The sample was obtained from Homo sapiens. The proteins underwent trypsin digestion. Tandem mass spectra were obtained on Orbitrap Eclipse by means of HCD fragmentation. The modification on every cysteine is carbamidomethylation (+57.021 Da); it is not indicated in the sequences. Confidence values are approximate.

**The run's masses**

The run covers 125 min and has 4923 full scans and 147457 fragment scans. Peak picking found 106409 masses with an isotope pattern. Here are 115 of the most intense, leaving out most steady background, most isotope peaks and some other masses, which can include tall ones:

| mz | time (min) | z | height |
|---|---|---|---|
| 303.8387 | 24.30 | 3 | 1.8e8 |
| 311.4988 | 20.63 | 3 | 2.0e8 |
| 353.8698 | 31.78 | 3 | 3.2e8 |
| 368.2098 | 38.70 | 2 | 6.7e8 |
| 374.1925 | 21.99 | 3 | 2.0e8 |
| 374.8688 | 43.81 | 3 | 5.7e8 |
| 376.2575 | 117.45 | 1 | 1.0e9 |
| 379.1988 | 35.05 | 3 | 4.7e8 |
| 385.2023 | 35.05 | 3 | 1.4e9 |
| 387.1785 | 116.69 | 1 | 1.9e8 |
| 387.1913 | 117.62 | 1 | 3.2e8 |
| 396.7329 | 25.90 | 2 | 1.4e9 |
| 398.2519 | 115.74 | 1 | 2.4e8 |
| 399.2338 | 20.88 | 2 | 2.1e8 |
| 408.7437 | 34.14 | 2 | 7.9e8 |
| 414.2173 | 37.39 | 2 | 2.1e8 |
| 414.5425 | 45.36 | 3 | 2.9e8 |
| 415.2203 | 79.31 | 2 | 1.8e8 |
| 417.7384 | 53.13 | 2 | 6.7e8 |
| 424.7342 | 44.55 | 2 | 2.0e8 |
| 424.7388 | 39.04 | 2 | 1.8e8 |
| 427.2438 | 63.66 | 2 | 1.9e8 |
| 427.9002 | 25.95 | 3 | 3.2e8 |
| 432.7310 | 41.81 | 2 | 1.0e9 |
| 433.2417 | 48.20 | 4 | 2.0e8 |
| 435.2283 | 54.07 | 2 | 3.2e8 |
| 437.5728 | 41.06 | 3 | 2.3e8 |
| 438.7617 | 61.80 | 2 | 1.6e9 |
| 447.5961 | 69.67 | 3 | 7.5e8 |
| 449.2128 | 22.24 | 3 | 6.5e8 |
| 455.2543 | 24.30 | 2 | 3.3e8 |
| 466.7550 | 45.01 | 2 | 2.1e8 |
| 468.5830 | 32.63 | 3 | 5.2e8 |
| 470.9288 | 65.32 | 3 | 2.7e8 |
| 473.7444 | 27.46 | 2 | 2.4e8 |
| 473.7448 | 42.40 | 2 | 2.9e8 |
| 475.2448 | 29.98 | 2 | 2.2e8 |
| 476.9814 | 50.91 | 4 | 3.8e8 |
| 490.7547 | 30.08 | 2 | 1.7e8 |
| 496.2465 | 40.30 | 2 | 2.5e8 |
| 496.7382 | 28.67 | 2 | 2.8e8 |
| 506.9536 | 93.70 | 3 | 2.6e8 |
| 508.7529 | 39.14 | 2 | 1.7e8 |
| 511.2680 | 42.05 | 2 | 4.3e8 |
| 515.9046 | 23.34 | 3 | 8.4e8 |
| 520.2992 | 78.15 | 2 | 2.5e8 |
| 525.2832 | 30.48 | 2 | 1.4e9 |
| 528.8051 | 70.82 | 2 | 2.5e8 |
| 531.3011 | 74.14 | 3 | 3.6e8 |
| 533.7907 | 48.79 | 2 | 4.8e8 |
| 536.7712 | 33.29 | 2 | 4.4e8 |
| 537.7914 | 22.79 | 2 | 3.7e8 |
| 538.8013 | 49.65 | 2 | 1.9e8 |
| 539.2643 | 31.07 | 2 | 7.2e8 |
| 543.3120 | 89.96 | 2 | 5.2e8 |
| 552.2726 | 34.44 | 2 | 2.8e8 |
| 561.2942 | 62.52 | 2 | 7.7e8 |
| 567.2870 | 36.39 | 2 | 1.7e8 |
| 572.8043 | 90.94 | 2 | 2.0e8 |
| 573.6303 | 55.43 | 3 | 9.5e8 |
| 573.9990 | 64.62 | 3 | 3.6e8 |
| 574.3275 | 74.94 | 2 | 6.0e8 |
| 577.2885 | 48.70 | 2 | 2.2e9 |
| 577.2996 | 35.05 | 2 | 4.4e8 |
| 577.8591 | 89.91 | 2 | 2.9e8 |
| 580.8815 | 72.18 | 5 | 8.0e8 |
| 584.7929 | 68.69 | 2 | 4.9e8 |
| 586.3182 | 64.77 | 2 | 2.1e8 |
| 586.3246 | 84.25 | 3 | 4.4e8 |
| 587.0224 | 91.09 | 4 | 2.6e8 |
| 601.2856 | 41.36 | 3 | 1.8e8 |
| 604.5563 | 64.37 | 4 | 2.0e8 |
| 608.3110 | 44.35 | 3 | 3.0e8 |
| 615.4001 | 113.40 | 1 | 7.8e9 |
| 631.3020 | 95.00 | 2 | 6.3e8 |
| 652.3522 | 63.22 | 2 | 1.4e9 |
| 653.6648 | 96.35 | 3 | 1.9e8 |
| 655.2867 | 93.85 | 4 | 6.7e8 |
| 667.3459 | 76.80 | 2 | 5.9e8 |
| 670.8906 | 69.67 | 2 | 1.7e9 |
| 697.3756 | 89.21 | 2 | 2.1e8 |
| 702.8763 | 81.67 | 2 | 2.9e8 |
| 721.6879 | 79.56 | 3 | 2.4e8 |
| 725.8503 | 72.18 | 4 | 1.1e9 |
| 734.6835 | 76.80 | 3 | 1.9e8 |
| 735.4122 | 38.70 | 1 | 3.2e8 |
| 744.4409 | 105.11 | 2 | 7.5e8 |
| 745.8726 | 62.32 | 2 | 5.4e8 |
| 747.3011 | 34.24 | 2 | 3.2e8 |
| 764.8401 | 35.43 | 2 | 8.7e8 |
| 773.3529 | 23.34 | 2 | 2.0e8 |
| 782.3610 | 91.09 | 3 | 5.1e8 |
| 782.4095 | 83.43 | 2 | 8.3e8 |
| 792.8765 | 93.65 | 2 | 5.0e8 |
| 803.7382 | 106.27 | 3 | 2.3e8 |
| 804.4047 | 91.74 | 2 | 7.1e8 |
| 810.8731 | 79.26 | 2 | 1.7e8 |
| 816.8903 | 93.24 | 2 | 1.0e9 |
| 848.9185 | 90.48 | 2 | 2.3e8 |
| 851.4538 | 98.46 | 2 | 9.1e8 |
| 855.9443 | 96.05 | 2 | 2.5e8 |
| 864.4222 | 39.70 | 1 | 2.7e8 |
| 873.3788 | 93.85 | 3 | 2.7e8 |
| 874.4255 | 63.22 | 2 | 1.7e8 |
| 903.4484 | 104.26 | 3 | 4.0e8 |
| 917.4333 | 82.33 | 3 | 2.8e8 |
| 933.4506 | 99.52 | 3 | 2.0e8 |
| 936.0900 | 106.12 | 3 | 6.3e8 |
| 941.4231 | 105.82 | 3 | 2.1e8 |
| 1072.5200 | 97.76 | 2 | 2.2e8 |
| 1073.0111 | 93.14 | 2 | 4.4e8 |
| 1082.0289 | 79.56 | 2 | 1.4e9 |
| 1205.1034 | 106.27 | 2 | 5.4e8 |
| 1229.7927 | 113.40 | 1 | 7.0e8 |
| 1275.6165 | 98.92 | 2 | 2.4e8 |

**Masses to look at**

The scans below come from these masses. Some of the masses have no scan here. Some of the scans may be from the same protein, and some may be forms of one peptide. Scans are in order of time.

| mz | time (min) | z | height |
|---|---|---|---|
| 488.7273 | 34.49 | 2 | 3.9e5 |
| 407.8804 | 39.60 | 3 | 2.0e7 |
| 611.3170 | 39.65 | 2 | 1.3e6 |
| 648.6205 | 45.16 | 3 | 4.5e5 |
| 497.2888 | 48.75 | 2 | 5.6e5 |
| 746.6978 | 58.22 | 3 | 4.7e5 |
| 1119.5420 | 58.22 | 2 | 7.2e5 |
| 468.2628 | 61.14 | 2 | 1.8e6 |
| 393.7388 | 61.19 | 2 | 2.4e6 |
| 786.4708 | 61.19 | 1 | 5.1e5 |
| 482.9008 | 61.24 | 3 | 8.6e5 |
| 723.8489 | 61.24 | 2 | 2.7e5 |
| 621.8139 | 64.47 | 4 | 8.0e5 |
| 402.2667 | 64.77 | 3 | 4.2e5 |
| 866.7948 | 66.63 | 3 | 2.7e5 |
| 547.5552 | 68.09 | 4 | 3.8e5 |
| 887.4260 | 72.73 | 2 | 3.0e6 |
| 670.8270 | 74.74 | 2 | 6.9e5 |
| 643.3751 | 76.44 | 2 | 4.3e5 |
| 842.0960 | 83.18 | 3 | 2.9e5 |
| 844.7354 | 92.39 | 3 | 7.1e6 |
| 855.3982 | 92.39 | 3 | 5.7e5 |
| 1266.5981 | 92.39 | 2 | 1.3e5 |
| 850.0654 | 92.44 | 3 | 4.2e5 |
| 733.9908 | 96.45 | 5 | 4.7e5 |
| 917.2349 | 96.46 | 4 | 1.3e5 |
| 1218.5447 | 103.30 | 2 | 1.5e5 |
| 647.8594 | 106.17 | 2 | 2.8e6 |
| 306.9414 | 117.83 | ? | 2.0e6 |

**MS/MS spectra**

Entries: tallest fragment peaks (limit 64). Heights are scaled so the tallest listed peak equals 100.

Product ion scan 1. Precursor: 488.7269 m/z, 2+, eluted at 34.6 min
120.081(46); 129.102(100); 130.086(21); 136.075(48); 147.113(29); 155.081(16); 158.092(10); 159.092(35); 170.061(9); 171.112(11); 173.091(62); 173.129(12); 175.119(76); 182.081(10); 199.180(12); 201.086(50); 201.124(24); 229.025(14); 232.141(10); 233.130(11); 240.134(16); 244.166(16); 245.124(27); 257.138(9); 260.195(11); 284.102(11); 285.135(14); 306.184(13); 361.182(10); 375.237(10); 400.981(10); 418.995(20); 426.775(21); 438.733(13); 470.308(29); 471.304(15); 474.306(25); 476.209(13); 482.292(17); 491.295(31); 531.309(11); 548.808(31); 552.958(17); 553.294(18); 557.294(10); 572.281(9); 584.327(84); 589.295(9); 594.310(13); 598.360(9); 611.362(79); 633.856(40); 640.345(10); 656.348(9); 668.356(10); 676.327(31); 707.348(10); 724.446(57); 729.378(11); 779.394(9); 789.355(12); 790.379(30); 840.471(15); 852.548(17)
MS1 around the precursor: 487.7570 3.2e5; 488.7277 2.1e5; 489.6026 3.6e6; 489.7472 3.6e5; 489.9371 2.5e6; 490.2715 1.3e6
Identified fragments:
175.119,y1+ +R
232.141,y2+ +G
361.182,y3+ +E
476.209,y4+ +D
589.295,y5+ +L
676.327,y6+ +S
790.379,y7+ +N
158.092,y1-NH3+
284.102,b2-NH3+
159.092,Imm-W
Sequences that fit:
  WNSLDEGR, near certain
From: Roquin-2 (RC3H2, Q9HBD1)
Probably mixed in: AEVADEKLHVTVR (3+, m/z 489.60): b2+ 201.086, y3+ 375.237, y4+ 474.306, y5+ 611.362, y6+ 724.446, y7+ 852.548

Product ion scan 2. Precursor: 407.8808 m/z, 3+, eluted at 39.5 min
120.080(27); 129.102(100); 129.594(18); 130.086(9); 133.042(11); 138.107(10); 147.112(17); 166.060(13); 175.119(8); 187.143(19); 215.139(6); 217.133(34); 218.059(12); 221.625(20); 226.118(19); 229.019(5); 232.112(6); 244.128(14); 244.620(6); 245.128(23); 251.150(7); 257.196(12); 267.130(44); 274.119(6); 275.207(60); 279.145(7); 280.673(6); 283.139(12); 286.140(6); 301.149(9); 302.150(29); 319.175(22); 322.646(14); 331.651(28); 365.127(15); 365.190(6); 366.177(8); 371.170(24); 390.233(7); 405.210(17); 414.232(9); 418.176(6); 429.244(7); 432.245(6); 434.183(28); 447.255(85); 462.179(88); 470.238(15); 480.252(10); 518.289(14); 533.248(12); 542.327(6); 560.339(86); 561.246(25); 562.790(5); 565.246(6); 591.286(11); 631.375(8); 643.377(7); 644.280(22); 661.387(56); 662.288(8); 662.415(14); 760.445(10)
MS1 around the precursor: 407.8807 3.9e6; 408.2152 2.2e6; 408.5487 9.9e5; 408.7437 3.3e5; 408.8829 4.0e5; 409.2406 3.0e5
Identified fragments:
147.112,y1+ +K
275.207,y2+ +K
138.107,y2++
390.233,y3+ +D
447.255,y4+ +G
560.339,y5+ +L
280.673,y5++
661.387,y6+ +T
562.790,y10++
245.128,b2+ +PF
302.150,b3+ +G
462.179,b4+ +C
561.246,b5+ +V
662.288,b6+ +T
129.102,y1-H2O+
130.086,y1-NH3+
257.196,y2-H2O+
129.594,y2-NH3++
429.244,y4-H2O+
542.327,y5-H2O+
643.377,y6-H2O+
480.252,y9-H2O++
644.280,b6-H2O+
217.133,a2+
434.183,a4+
533.248,a5+
187.143,int. TL-CO
215.139,int. TL
218.059,int. GC
244.128,int. DK
286.140,int. LGD
301.149,int. GDK
365.127,int. FGC
414.232,int. LGDK
418.176,int. GCVT
120.080,Imm-F
133.042,Imm-C(cam)
Sequences that fit:
  PFGCVTLGDKK, near certain
From: CaM kinase-like vesicle-associated protein (CAMKV, Q8NCB2)

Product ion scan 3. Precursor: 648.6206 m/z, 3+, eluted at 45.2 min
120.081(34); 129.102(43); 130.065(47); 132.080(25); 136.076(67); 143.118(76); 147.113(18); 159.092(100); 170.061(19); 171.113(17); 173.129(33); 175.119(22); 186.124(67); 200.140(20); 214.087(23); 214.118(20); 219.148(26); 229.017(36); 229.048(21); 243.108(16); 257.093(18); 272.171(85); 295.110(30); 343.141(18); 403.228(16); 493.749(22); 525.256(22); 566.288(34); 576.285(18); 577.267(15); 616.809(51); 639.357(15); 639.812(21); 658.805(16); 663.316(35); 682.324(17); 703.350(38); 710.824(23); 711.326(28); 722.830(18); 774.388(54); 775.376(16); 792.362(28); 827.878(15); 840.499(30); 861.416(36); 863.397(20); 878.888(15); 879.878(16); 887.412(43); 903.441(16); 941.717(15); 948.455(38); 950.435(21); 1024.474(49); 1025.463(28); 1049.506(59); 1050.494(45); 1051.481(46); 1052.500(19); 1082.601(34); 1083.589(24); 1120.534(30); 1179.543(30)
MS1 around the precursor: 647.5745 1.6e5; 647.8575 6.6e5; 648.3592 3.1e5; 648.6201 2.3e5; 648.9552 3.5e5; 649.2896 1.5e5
Identified fragments:
175.119,y1+ +R
403.228,y3+ +VE
566.288,y4+ +Y
703.350,y5+ +H
774.388,y6+ +A
861.416,y7+ +S
948.455,y8+ +S
1049.506,y9+ +T
525.256,y9++
1120.534,y10+ +A
682.324,y12++ +NE
710.824,y13++ +G
792.362,y14++ +Y
343.141,b3-H2O+
136.076,Imm-Y
159.092,Imm-W
711.326,y13++ 13C
Sequences that fit:
  WSSYGNEATSSAHYVER, near certain
From: Roquin-2 (RC3H2, Q9HBD1)

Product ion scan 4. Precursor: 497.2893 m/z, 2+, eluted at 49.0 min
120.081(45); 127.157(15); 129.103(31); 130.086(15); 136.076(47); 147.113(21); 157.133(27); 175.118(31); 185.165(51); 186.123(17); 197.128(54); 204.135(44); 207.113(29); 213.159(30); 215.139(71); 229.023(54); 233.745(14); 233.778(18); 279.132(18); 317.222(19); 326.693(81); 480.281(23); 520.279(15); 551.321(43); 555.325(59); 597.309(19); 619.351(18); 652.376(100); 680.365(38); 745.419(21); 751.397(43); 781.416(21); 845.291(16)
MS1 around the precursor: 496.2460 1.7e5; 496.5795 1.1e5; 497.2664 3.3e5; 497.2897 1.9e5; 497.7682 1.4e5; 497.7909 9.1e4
Identified fragments:
175.118,y1+ +R
555.325,y5+
652.376,y6+ +P
326.693,y6++
781.416,y7+ +E
213.159,b2+ +VL
185.165,a2+
Sequences that fit:
  VLEPPVPSR, likely
From: Mitogen-activated protein kinase kinase kinase kinase 4 (MAP4K4, O95819), if the peptide is right
Probably mixed in: EIAEAYLGK (2+, m/z 497.26): y1+ 147.113, y2+ 204.135, y4+ 480.281, y5+ 551.321, y6+ 680.365, y7+ 751.397

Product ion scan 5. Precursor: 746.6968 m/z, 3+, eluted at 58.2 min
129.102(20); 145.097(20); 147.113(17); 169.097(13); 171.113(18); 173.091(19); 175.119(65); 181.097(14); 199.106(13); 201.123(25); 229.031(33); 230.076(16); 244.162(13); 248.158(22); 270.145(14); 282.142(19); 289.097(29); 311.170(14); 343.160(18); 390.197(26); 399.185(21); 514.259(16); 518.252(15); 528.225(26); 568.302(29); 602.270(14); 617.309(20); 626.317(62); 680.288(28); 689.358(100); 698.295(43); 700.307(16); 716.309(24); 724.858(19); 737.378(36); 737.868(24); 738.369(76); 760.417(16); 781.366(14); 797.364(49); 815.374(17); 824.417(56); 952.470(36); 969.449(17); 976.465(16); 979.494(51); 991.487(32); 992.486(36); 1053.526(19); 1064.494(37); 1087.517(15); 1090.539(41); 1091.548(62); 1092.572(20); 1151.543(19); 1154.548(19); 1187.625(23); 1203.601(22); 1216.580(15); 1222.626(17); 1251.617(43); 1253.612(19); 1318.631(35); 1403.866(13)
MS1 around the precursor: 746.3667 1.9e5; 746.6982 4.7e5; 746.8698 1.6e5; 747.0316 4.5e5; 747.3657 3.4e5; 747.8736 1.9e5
Identified fragments:
147.113,y1+ +K
248.158,y2+ +T
737.378,y7+
824.417,y8+ +S
952.470,y9+ +Q
1053.526,y10+ +T
1154.548,y11+ +T
1251.617,y12+ +P
626.317,y12++
173.091,b2+ +AT
270.145,b3+ +P
700.307,b7+
129.102,y1-H2O+
760.417,y8-CH4SO+
518.252,y10-H2O++
1187.625,y12-CH4SO+
617.309,y12-H2O++
976.465,y19-NH3++
969.449,b10-H2O+
145.097,a2+
399.185,int. PATE
528.225,int. PATEE
Sequences that fit:
  ATPATEESTVPTTQSSAM[Oxidation]LATK, very likely
From: CaM kinase-like vesicle-associated protein (CAMKV, Q8NCB2)

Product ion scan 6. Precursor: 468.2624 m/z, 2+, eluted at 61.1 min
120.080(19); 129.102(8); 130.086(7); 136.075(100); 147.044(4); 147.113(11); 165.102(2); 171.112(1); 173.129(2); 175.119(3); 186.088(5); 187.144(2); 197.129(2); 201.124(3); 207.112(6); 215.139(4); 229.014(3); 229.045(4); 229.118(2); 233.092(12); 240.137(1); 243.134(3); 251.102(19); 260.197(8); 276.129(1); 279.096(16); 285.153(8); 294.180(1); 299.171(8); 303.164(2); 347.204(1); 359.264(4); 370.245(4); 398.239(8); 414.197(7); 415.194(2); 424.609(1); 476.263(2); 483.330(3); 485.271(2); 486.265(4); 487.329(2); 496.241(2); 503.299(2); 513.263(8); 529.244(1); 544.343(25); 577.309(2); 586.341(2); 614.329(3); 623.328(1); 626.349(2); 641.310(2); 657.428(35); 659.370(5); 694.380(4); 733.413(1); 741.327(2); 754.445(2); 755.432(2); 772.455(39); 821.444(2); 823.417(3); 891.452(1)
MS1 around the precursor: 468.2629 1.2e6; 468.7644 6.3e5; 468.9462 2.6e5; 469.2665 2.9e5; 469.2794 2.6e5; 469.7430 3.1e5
Identified fragments:
147.113,y1+ +K
260.197,y2+ +I
359.264,y3+ +V
544.343,y5+ +GQ
657.428,y6+ +L
772.455,y7+ +D
279.096,b2+ +YD
129.102,y1-H2O+
130.086,y1-NH3+
754.445,y7-H2O+
755.432,y7-NH3+
251.102,a2+
171.112,int. LG
186.088,int. GQ
201.124,int. DL-CO
229.118,int. DL
285.153,int. GQV
299.171,int. LGQ
398.239,int. LGQV
414.197,int. DLGQ
136.075,Imm-Y
Sequences that fit:
  YDLGQVIK, near certain
From: CaM kinase-like vesicle-associated protein (CAMKV, Q8NCB2)

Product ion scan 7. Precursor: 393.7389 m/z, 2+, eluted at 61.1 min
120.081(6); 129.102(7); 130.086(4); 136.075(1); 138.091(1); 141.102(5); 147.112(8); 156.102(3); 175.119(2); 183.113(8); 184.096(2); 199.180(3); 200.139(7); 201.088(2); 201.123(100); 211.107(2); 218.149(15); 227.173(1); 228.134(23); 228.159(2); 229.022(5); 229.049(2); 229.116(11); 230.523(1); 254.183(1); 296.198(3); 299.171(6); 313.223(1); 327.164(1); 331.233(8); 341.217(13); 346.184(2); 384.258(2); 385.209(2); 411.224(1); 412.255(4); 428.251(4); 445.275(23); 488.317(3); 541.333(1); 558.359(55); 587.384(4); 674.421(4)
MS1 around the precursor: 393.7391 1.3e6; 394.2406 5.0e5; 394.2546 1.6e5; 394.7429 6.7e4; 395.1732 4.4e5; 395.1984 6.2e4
Identified fragments:
147.112,y1+ +K
218.149,y2+ +A
331.233,y3+ +L
445.275,y4+ +N
558.359,y5+ +I
229.116,b2+ +DL
129.102,y1-H2O+
130.086,y1-NH3+
200.139,y2-H2O+
313.223,y3-H2O+
428.251,y4-NH3+
541.333,y5-NH3+
211.107,b2-H2O+
201.123,a2+
199.180,int. LI-CO
227.173,int. LI
228.134,int. IN
299.171,int. NLA
341.217,int. LIN
412.255,int. INLA
Sequences that fit:
  DLINLAK, very likely
From: rRNA 2'-O-methyltransferase fibrillarin (FBL, P22087)

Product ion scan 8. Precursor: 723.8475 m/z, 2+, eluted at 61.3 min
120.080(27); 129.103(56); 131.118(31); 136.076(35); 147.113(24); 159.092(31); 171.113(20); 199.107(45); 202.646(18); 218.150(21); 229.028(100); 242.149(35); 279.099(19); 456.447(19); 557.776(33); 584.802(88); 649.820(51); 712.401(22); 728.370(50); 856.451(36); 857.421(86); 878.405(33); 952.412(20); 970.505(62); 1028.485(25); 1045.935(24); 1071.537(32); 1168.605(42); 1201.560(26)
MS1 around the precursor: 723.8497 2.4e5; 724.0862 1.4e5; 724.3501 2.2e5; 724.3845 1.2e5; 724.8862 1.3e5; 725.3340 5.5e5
Identified fragments:
147.113,y1+ +K
728.370,y5+
857.421,y6+ +E
970.505,y7+ +I
1071.537,y8+ +T
1168.605,y9+ +P
584.802,y9++
279.099,b2+ +YD
129.103,y1-H2O+
171.113,int. PT-CO
199.107,int. PT
120.080,Imm-F
136.076,Imm-Y
Sequences that fit:
  YDPTIEDFYRK, near certain
From: Ras-related protein Rap-2a (RAP2A, P10114) (or a close relative)

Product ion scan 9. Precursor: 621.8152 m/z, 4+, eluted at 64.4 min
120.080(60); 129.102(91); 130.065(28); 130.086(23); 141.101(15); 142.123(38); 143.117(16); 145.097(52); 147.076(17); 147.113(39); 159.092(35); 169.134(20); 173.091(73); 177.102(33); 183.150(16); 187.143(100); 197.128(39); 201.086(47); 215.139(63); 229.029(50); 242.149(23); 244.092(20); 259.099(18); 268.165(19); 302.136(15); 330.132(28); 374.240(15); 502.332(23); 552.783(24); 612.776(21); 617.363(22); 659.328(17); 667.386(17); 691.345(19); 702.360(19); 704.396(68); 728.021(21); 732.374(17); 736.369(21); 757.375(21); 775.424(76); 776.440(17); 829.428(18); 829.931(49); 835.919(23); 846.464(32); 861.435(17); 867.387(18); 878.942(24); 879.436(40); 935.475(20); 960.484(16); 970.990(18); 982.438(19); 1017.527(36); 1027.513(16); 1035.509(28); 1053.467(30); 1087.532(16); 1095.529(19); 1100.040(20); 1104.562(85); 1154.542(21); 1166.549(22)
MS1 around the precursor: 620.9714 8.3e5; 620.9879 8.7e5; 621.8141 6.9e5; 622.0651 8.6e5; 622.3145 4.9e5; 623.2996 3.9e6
Identified fragments:
147.113,y1+ +K
374.240,y3+ +NI
502.332,y4+ +K
617.363,y5+ +D
704.396,y6+ +S
775.424,y7+ +A
846.464,y8+ +A
1017.527,y10+ +GN
1104.562,y11+ +S
552.783,y11++
702.360,y13++ +WI
878.942,y16++ +SHE
935.475,y17++ +I
970.990,y18++ +A
1035.509,y19++ +E
1100.040,y20++ +E
757.375,y21+++ +A
215.139,b2+ +IT
129.102,y1-H2O+
130.086,y1-NH3+
829.428,y8-NH3+
1087.532,y11-NH3+
197.128,b2-H2O+
268.165,b3-H2O+
187.143,a2+
145.097,int. TA-CO
173.091,int. TA
201.086,int. AE
302.136,int. TAE
330.132,int. AEE
159.092,Imm-W
879.436,y16++ 13C
Sequences that fit:
  ITAEEAISHEWISGNAASDKNIK, near certain
From: CaM kinase-like vesicle-associated protein (CAMKV, Q8NCB2)

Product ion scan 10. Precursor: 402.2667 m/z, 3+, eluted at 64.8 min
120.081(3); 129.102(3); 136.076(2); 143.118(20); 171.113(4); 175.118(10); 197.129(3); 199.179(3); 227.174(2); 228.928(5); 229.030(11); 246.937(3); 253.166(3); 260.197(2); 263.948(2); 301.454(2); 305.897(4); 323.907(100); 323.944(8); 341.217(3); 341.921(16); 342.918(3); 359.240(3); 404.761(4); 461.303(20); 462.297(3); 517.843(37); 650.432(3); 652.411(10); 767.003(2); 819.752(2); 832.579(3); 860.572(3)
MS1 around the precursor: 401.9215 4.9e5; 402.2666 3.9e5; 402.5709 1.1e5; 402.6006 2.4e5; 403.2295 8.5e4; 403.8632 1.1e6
Identified fragments:
175.118,y1+ +R
652.411,y6+
404.761,y7++ +R
461.303,y8++ +L
517.843,y9++ +L
171.113,b2+ +GL
650.432,b6+
143.118,a2+
Sequences that fit:
  GLLLRPVAPLR, near certain
From: Partitioning defective 6 homolog alpha (PARD6A, Q9NPB6)

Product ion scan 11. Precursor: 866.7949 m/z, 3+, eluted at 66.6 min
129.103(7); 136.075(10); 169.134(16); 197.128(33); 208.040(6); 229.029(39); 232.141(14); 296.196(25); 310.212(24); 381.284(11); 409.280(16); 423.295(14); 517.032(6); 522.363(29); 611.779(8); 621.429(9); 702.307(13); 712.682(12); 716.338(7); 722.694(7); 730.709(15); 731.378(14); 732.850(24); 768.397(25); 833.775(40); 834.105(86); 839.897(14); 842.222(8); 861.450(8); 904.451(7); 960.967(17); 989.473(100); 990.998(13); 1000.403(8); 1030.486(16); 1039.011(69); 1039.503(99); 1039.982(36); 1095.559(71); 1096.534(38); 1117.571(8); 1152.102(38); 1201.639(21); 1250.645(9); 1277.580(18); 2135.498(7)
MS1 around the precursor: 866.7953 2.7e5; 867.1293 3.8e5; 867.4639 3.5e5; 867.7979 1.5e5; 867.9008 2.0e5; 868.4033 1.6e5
Identified fragments:
232.141,y2+ +GR
611.779,y11++
732.850,y13++ +LE
839.897,y15++ +VD
960.967,y17++ +NK
989.473,y18++ +G
1039.011,y19++ +V
1095.559,y20++ +L
1152.102,y21++ +I
768.397,y21+++
1201.639,y22++ +V
833.775,y23+++ +P
197.128,b2+ +VP
296.196,b3+ +V
409.280,b4+ +I
522.363,b5+ +L
621.429,b6+ +V
1030.486,y19-NH3++
169.134,a2+
381.284,a4+
310.212,int. PVI
423.295,int. PVIL
834.105,y23+++ 13C
Sequences that fit:
  VPVILVGNKVDLESEREVSSSEGR, very likely
From: Ras-related protein Rap-2a (RAP2A, P10114)

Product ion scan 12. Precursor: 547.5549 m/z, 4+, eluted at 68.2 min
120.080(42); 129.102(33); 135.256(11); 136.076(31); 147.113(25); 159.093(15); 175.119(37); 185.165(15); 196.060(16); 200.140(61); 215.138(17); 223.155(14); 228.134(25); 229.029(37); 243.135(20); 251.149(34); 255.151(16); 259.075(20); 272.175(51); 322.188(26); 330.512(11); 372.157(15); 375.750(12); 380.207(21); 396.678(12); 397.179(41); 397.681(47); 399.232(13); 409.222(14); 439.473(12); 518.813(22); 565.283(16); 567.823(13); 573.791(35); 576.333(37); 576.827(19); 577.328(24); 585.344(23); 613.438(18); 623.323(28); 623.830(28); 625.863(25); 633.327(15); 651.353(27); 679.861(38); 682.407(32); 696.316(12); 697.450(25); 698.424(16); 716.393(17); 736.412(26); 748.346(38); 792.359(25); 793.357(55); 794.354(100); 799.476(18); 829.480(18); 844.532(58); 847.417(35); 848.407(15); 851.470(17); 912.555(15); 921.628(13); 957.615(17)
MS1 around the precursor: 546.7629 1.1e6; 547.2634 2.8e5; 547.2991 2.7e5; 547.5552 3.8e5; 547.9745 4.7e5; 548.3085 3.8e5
Identified fragments:
175.119,y1+ +R
633.327,y5+
748.346,y6+ +D
847.417,y7+ +V
573.791,y10++ +GNK
623.323,y11++ +V
679.861,y12++ +L
736.412,y13++ +I
716.393,b6+
829.480,b7+ +I
565.283,y10-NH3++
399.232,int. VGNK
136.076,Imm-Y
623.830,y11++ 13C
Sequences that fit:
  YEKVPVILVGNKVDLESER, very likely
From: Ras-related protein Rap-2a (RAP2A, P10114)

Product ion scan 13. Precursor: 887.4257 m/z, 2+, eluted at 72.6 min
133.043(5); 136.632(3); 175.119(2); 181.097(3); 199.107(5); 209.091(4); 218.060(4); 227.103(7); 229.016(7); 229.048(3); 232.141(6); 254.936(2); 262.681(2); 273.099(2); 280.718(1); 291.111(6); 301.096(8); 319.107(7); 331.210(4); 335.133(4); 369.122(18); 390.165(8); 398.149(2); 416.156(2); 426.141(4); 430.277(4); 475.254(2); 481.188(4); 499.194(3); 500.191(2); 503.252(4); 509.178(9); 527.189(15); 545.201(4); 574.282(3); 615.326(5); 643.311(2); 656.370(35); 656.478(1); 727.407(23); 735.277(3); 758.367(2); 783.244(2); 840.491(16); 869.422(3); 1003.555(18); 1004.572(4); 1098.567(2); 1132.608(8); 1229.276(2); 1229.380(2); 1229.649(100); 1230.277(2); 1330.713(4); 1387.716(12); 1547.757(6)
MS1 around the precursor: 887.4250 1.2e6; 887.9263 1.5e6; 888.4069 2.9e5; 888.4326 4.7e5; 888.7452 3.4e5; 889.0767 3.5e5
Identified fragments:
175.119,y1+ +R
232.141,y2+ +G
331.210,y3+ +V
430.277,y4+ +V
656.370,y6+ +PE
727.407,y7+ +A
840.491,y8+ +L
1003.555,y9+ +Y
1132.608,y10+ +E
1229.649,y11+ +P
615.326,y11++
1330.713,y12+ +T
1387.716,y13+ +G
1547.757,y14+ +C
227.103,b2+ +EP
545.201,b5+ +CGT
209.091,b2-H2O+
369.122,b3-H2O+
426.141,b4-H2O+
527.189,b5-H2O+
199.107,a2+
218.060,int. CG
301.096,int. CGT-H2O
319.107,int. CGT
390.165,int. PEY
503.252,int. PEYL
574.282,int. PEYLA
133.043,Imm-C(cam)
Sequences that fit:
  EPCGTPEYLAPEVVGR, near certain
From: CaM kinase-like vesicle-associated protein (CAMKV, Q8NCB2)

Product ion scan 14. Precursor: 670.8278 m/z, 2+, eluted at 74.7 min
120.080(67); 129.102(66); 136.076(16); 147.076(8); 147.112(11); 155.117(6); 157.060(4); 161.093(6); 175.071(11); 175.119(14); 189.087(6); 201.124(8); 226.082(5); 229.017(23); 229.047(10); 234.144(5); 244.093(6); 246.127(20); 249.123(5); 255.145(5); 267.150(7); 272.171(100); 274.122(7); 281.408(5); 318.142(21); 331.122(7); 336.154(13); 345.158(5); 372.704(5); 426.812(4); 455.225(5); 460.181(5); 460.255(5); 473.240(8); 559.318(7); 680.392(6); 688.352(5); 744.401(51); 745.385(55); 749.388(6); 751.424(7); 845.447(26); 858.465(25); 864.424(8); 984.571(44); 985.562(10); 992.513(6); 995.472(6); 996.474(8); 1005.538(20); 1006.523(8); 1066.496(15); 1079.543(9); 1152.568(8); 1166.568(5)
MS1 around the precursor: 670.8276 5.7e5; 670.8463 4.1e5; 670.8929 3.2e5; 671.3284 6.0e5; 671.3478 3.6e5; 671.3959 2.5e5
Identified fragments:
175.119,y1+ +R
272.171,y2+ +P
744.401,y6+
372.704,y6++
845.447,y7+ +T
992.513,y8+ +F
1079.543,y9+ +S
1166.568,y10+ +S
175.071,b2+ +SS
255.145,y2-NH3+
157.060,b2-H2O+
244.093,b3-H2O+
331.122,b4-H2O+
147.076,a2+
318.142,int. SFT-H2O
336.154,int. SFT
473.240,int. PFID
120.080,Imm-F
Sequences that fit:
  SSSSFTPFIDPR, near certain
From: Mitogen-activated protein kinase kinase kinase kinase 4 (MAP4K4, O95819)

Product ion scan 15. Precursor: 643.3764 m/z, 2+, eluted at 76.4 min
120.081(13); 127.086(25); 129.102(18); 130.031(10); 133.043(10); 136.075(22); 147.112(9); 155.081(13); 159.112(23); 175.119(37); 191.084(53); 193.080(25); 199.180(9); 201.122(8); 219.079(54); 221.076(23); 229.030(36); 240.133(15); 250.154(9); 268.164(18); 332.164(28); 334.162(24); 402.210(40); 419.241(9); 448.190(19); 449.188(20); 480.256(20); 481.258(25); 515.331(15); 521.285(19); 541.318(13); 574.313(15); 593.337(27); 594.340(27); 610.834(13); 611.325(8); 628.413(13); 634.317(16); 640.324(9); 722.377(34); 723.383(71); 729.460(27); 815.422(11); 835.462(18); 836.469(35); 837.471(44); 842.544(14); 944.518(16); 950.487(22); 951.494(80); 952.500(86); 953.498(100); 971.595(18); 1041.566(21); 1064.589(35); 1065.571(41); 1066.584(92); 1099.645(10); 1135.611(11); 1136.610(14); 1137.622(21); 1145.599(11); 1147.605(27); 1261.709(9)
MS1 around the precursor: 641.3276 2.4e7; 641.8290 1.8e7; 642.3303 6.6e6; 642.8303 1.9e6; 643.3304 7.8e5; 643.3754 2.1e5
Identified fragments:
175.119,y1+ +R
515.331,y4+ +VLQ
628.413,y5+ +I
729.460,y6+ +T
842.544,y7+ +L
971.595,y8+ +E
1099.645,y9+ +Q
541.318,y9-H2O++
640.324,b6-H2O+
159.112,a2+
Sequences that fit:
  SVQELTIVLQR, very likely
From: Roquin-2 (RC3H2, Q9HBD1)

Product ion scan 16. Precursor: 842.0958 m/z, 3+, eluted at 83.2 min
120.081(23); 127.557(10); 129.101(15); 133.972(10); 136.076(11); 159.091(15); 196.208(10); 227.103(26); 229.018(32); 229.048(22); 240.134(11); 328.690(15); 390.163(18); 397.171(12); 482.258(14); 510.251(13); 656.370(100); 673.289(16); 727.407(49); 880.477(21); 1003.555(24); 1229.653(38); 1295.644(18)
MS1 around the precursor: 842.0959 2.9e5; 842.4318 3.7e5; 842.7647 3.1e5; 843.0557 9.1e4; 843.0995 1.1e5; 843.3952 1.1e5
Identified fragments:
656.370,y6+
328.690,y6++
727.407,y7+ +A
1003.555,y9+ +YL
1229.653,y11+ +PE
397.171,b4+
510.251,b5+ +L
880.477,b8+ +IKE
482.258,a5+
227.103,int. EP
390.163,int. PEY
136.076,Imm-Y
Sequences that fit:
  LEN[Ammonia-loss]GLIKEPCGTPEYLAPEVVGR, long shot
From: CaM kinase-like vesicle-associated protein (CAMKV, Q8NCB2), if the peptide is right

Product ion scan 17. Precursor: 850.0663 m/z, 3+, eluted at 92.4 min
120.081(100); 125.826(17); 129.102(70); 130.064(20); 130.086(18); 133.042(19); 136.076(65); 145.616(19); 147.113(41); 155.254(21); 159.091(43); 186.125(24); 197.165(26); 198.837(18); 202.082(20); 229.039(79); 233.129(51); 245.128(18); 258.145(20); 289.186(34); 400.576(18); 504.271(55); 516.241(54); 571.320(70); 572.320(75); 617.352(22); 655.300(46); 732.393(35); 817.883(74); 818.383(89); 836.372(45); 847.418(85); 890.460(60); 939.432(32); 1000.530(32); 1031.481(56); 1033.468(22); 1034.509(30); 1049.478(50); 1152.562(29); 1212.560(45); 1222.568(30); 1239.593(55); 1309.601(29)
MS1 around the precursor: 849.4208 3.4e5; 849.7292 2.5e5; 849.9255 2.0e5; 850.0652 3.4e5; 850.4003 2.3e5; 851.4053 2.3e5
Identified fragments:
147.113,y1+ +K
289.186,y3+ +AA
504.271,y5+ +SQ
617.352,y6+ +I
732.393,y7+ +D
847.418,y8+ +D
1049.478,y9+ +W[Oxidation]
1212.560,y10+ +Y
1309.601,y11+ +P
655.300,y11++
890.460,b8+
1152.562,b10+ +FD
1239.593,b11+ +S
129.102,y1-H2O+
130.086,y1-NH3+
1031.481,y9-H2O+
516.241,y9-H2O++
1222.568,b11-NH3+
120.081,Imm-F
136.076,Imm-Y
159.091,Imm-W
Sequences that fit:
  KILAGDYEFDSPYW[Oxidation]DDISQAAK, very likely
From: CaM kinase-like vesicle-associated protein (CAMKV, Q8NCB2)

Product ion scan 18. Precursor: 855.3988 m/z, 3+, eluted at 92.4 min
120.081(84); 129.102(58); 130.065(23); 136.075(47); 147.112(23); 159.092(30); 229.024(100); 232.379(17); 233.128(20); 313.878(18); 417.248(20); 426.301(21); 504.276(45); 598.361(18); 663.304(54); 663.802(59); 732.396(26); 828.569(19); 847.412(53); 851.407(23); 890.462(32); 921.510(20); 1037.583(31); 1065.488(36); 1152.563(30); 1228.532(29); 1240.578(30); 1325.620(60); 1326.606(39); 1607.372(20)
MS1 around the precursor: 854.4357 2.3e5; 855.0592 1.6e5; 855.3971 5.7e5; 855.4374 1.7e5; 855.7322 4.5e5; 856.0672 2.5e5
Compared with scan 17, the neutral mass is about 16.00 Da heavier. Recurring here: that scan's b8+, b10+, y1+, y5+, y7+ and y8+. Moved by the same mass, divided by the ion's charge: that scan's y9+ to 1065.488, y10+ to 1228.532, y11+ to 1325.620, y11++ to 663.304.
Identified fragments:
147.112,y1+ +K
417.248,y4+ +QAA
504.276,y5+ +S
732.396,y7+ +DI
847.412,y8+ +D
1065.488,y9+ +W[Dioxidation]
1228.532,y10+ +Y
1325.620,y11+ +P
663.304,y11++
426.301,b4+
598.361,b6+ +GD
890.462,b8+ +YE
1152.563,b10+ +FD
129.102,y1-H2O+
120.081,Imm-F
136.075,Imm-Y
159.092,Imm-W
663.802,y11++ 13C
Sequences that fit:
  KILAGDYEFDSPYW[Dioxidation]DDISQAAK, very likely
From: CaM kinase-like vesicle-associated protein (CAMKV, Q8NCB2)

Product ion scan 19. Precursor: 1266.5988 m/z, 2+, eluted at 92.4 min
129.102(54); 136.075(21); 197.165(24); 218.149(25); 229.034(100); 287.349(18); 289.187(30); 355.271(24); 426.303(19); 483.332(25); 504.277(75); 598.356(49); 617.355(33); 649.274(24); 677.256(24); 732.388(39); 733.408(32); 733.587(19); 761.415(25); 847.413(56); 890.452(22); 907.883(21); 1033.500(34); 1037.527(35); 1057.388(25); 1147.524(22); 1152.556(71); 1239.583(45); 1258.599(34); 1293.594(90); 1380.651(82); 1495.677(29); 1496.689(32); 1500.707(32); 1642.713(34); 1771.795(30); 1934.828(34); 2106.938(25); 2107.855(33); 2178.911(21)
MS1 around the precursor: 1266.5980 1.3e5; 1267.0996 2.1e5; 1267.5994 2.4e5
Compared with scan 17, this peptide measures about 15.99 Da lighter. The peaks in common include scan 17's b8+, b10+, b11+, y3+, y5+, y6+, y7+ and y8+. Moved by the same mass: scan 17's y9+ to 1033.500, y11+ to 1293.594.
Identified fragments:
218.149,y2+ +AK
289.187,y3+ +A
504.277,y5+ +SQ
617.355,y6+ +I
732.388,y7+ +D
847.413,y8+ +D
1033.500,y9+ +W
1293.594,y11+ +PY
1380.651,y12+ +S
1495.677,y13+ +D
1642.713,y14+ +F
1771.795,y15+ +E
1934.828,y16+ +Y
355.271,b3+ +KIL
426.303,b4+ +A
483.332,b5+ +G
598.356,b6+ +D
761.415,b7+ +Y
890.452,b8+ +E
1037.527,b9+ +F
1152.556,b10+ +D
1239.583,b11+ +S
129.102,y1-H2O+
677.256,int. PYWDD
136.075,Imm-Y
1496.689,y13+ 13C
Sequences that fit:
  KILAGDYEFDSPYWDDISQAAK, near certain
From: CaM kinase-like vesicle-associated protein (CAMKV, Q8NCB2)

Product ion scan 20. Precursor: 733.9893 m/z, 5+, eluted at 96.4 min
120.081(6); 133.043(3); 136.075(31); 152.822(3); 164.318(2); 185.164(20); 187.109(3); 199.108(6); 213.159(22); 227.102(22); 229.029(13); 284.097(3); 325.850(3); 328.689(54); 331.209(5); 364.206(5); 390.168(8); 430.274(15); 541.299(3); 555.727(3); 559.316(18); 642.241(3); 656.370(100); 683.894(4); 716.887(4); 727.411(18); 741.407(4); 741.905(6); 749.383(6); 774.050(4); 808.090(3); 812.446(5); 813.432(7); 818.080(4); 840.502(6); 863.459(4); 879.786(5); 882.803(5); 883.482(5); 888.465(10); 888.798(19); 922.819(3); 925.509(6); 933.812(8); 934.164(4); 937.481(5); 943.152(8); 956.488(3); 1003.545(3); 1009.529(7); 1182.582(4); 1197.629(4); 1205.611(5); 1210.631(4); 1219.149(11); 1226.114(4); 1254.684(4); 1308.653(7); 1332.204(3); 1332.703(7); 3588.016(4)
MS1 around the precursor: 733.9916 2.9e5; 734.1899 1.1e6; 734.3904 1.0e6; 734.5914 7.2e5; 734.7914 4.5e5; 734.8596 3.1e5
Compared with scan 13, this peptide measures about 1892.07 Da heavier. The peaks in common include scan 13's y3+, y4+, y6+, y7+, y8+ and y9+.
Identified fragments:
331.209,y3+ +VGR
430.274,y4+ +V
559.316,y5+ +E
656.370,y6+ +P
328.689,y6++
727.411,y7+ +A
364.206,y7++
840.502,y8+ +L
1003.545,y9+ +Y
213.159,b2+ +IV
812.446,b7+
925.509,b8+ +L
683.894,b12++
741.407,b13++ +N[Deamidated]
1219.149,b22++
1332.204,b24++ +PE
888.465,b24+++
541.299,y5-H2O+
1210.631,b22-NH3++
185.164,a2+
199.108,int. TP
227.102,int. EP
390.168,int. PEY
120.081,Imm-F
133.043,Imm-C(cam)
136.075,Imm-Y
741.905,b13++ 13C
888.798,b24+++ 13C
1332.703,b24++ 13C
Sequences that fit:
  IVISDFHLAKLEN[Deamidated]GLIKEPCGTPEYLAPEVVGR, very likely
From: CaM kinase-like vesicle-associated protein (CAMKV, Q8NCB2)

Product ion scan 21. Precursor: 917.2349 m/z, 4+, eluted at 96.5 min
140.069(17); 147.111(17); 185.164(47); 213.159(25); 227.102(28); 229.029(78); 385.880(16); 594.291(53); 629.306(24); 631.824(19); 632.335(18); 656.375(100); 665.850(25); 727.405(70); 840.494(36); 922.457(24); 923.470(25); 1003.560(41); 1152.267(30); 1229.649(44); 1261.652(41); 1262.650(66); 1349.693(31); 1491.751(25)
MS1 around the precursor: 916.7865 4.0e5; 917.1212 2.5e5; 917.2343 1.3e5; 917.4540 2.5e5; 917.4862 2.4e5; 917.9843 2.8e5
The same neutral mass as scan 20, in a different charge state and at about the same time. Recurring here: scan 20's b2+, y6+, y7+, y8+ and y9+.
Identified fragments:
656.375,y6+
727.405,y7+ +A
840.494,y8+ +L
1003.560,y9+ +Y
1229.649,y11+ +PE
665.850,y12++ +T
213.159,b2+ +IV
1262.650,y23-H2O++
185.164,a2+
227.102,int. EP
Sequences that fit:
  IVISDFHLAKLEN[Deamidated]GLIKEPCGTPEYLAPEVVGR, toss-up
From: CaM kinase-like vesicle-associated protein (CAMKV, Q8NCB2), if the peptide is right

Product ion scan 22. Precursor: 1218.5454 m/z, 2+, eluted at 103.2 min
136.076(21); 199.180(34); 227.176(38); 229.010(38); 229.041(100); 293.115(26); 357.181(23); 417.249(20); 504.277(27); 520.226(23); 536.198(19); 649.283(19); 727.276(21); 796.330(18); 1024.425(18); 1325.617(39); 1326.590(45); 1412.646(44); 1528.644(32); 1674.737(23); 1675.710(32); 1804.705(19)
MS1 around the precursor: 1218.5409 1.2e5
Identified fragments:
417.249,y4+
504.277,y5+ +S
1325.617,y11+
1412.646,y12+ +S
1674.737,y14+ +FD
227.176,b2+ +IL
199.180,a2+
357.181,int. LAGD
136.076,Imm-Y
Sequences that fit:
  ILAGDYEFDSPYW[Dioxidation]DDISQAAK, long shot
From: CaM kinase-like vesicle-associated protein (CAMKV, Q8NCB2), if the peptide is right

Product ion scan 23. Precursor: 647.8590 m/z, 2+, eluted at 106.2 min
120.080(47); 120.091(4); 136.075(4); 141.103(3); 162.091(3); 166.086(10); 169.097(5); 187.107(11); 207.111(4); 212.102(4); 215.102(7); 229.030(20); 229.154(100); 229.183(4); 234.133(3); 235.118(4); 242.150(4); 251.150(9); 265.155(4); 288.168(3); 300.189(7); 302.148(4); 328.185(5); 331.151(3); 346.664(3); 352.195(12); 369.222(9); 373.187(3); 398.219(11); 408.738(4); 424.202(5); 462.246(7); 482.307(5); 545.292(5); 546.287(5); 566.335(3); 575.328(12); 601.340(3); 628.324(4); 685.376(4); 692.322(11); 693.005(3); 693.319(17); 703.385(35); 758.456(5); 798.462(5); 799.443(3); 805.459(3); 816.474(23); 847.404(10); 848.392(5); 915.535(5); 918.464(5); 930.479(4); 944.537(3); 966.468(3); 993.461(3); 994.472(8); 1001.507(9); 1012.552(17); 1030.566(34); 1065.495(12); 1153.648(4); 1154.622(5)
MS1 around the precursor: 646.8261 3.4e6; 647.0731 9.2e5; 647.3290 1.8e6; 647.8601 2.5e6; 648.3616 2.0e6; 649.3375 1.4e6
Identified fragments:
166.086,y1+ +F
265.155,y2+ +V
235.118,b2+ +HP
462.246,b4+ +NI
575.328,b5+ +L
288.168,b5++
703.385,b6+ +Q
352.195,b6++
816.474,b7+ +L
408.738,b7++
915.535,b8+ +V
1030.566,b9+ +D
331.151,b3-H2O+
685.376,b6-H2O+
798.462,b7-H2O+
799.443,b7-NH3+
1012.552,b9-H2O+
328.185,int. LVD
120.080,Imm-F
Sequences that fit:
  HPNILQLVDVF, near certain
From: CaM kinase-like vesicle-associated protein (CAMKV, Q8NCB2)

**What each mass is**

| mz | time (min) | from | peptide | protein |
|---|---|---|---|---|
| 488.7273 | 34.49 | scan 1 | WNSLDEGR | RC3H2 |
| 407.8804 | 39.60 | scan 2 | PFGCVTLGDKK | CAMKV |
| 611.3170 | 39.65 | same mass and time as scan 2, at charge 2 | PFGCVTLGDKK | CAMKV |
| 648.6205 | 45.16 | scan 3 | WSSYGNEATSSAHYVER | RC3H2 |
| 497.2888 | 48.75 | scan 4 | VLEPPVPSR (uncertain) | MAP4K4, if the peptide is right |
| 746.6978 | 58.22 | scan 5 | ATPATEESTVPTTQSSAM[Oxidation]LATK | CAMKV |
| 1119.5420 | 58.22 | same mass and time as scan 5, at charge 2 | ATPATEESTVPTTQSSAM[Oxidation]LATK | CAMKV |
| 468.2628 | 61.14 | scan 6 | YDLGQVIK | CAMKV |
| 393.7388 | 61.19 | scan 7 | DLINLAK | FBL |
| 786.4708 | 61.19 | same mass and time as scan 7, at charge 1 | DLINLAK | FBL |
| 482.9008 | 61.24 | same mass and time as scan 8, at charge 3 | YDPTIEDFYRK | RAP2A (or a close relative) |
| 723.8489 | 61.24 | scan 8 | YDPTIEDFYRK | RAP2A (or a close relative) |
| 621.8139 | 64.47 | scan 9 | ITAEEAISHEWISGNAASDKNIK | CAMKV |
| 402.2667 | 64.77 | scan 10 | GLLLRPVAPLR | PARD6A |
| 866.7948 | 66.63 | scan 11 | VPVILVGNKVDLESEREVSSSEGR | RAP2A |
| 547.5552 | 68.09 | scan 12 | YEKVPVILVGNKVDLESER | RAP2A |
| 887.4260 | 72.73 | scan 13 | EPCGTPEYLAPEVVGR | CAMKV |
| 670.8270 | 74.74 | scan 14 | SSSSFTPFIDPR | MAP4K4 |
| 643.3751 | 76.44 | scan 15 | SVQELTIVLQR | RC3H2 |
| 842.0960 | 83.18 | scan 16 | LEN[Ammonia-loss]GLIKEPCGTPEYLAPEVVGR (only a guess) | CAMKV, if the peptide is right |
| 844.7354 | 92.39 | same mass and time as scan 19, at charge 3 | KILAGDYEFDSPYWDDISQAAK | CAMKV |
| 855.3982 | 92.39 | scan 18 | KILAGDYEFDSPYW[Dioxidation]DDISQAAK | CAMKV |
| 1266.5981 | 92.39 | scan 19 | KILAGDYEFDSPYWDDISQAAK | CAMKV |
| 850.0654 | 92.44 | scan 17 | KILAGDYEFDSPYW[Oxidation]DDISQAAK | CAMKV |
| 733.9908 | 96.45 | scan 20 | IVISDFHLAKLEN[Deamidated]GLIKEPCGTPEYLAPEVVGR | CAMKV |
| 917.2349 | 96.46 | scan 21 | IVISDFHLAKLEN[Deamidated]GLIKEPCGTPEYLAPEVVGR (uncertain) | CAMKV, if the peptide is right |
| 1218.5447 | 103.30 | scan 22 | ILAGDYEFDSPYW[Dioxidation]DDISQAAK (only a guess) | CAMKV, if the peptide is right |
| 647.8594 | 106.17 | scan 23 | HPNILQLVDVF | CAMKV |
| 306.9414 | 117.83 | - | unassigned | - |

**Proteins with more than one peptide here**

- Scans 1, 3 and 15: 3 peptides of Roquin-2 (RC3H2, Q9HBD1). These scans cover residues 330-340, 951-967 and 1015-1022 of its 1191 residues.
- Scans 2, 5, 6, 9, 13, 17, 18, 19, 20 and 23: 8 peptides of CaM kinase-like vesicle-associated protein (CAMKV, Q8NCB2). These scans cover residues 2-12, 24-31, 79-89, 162-194, 239-260, 275-297 and 434-455 of its 501 residues. Scans 16, 21 and 22 may belong here too.
- Scans 8, 11 and 12: 3 peptides of Ras-related protein Rap-2a (RAP2A, P10114). These scans cover residues 32-42 and 106-132 of its 183 residues. 1 of the peptides could also come from a close relative.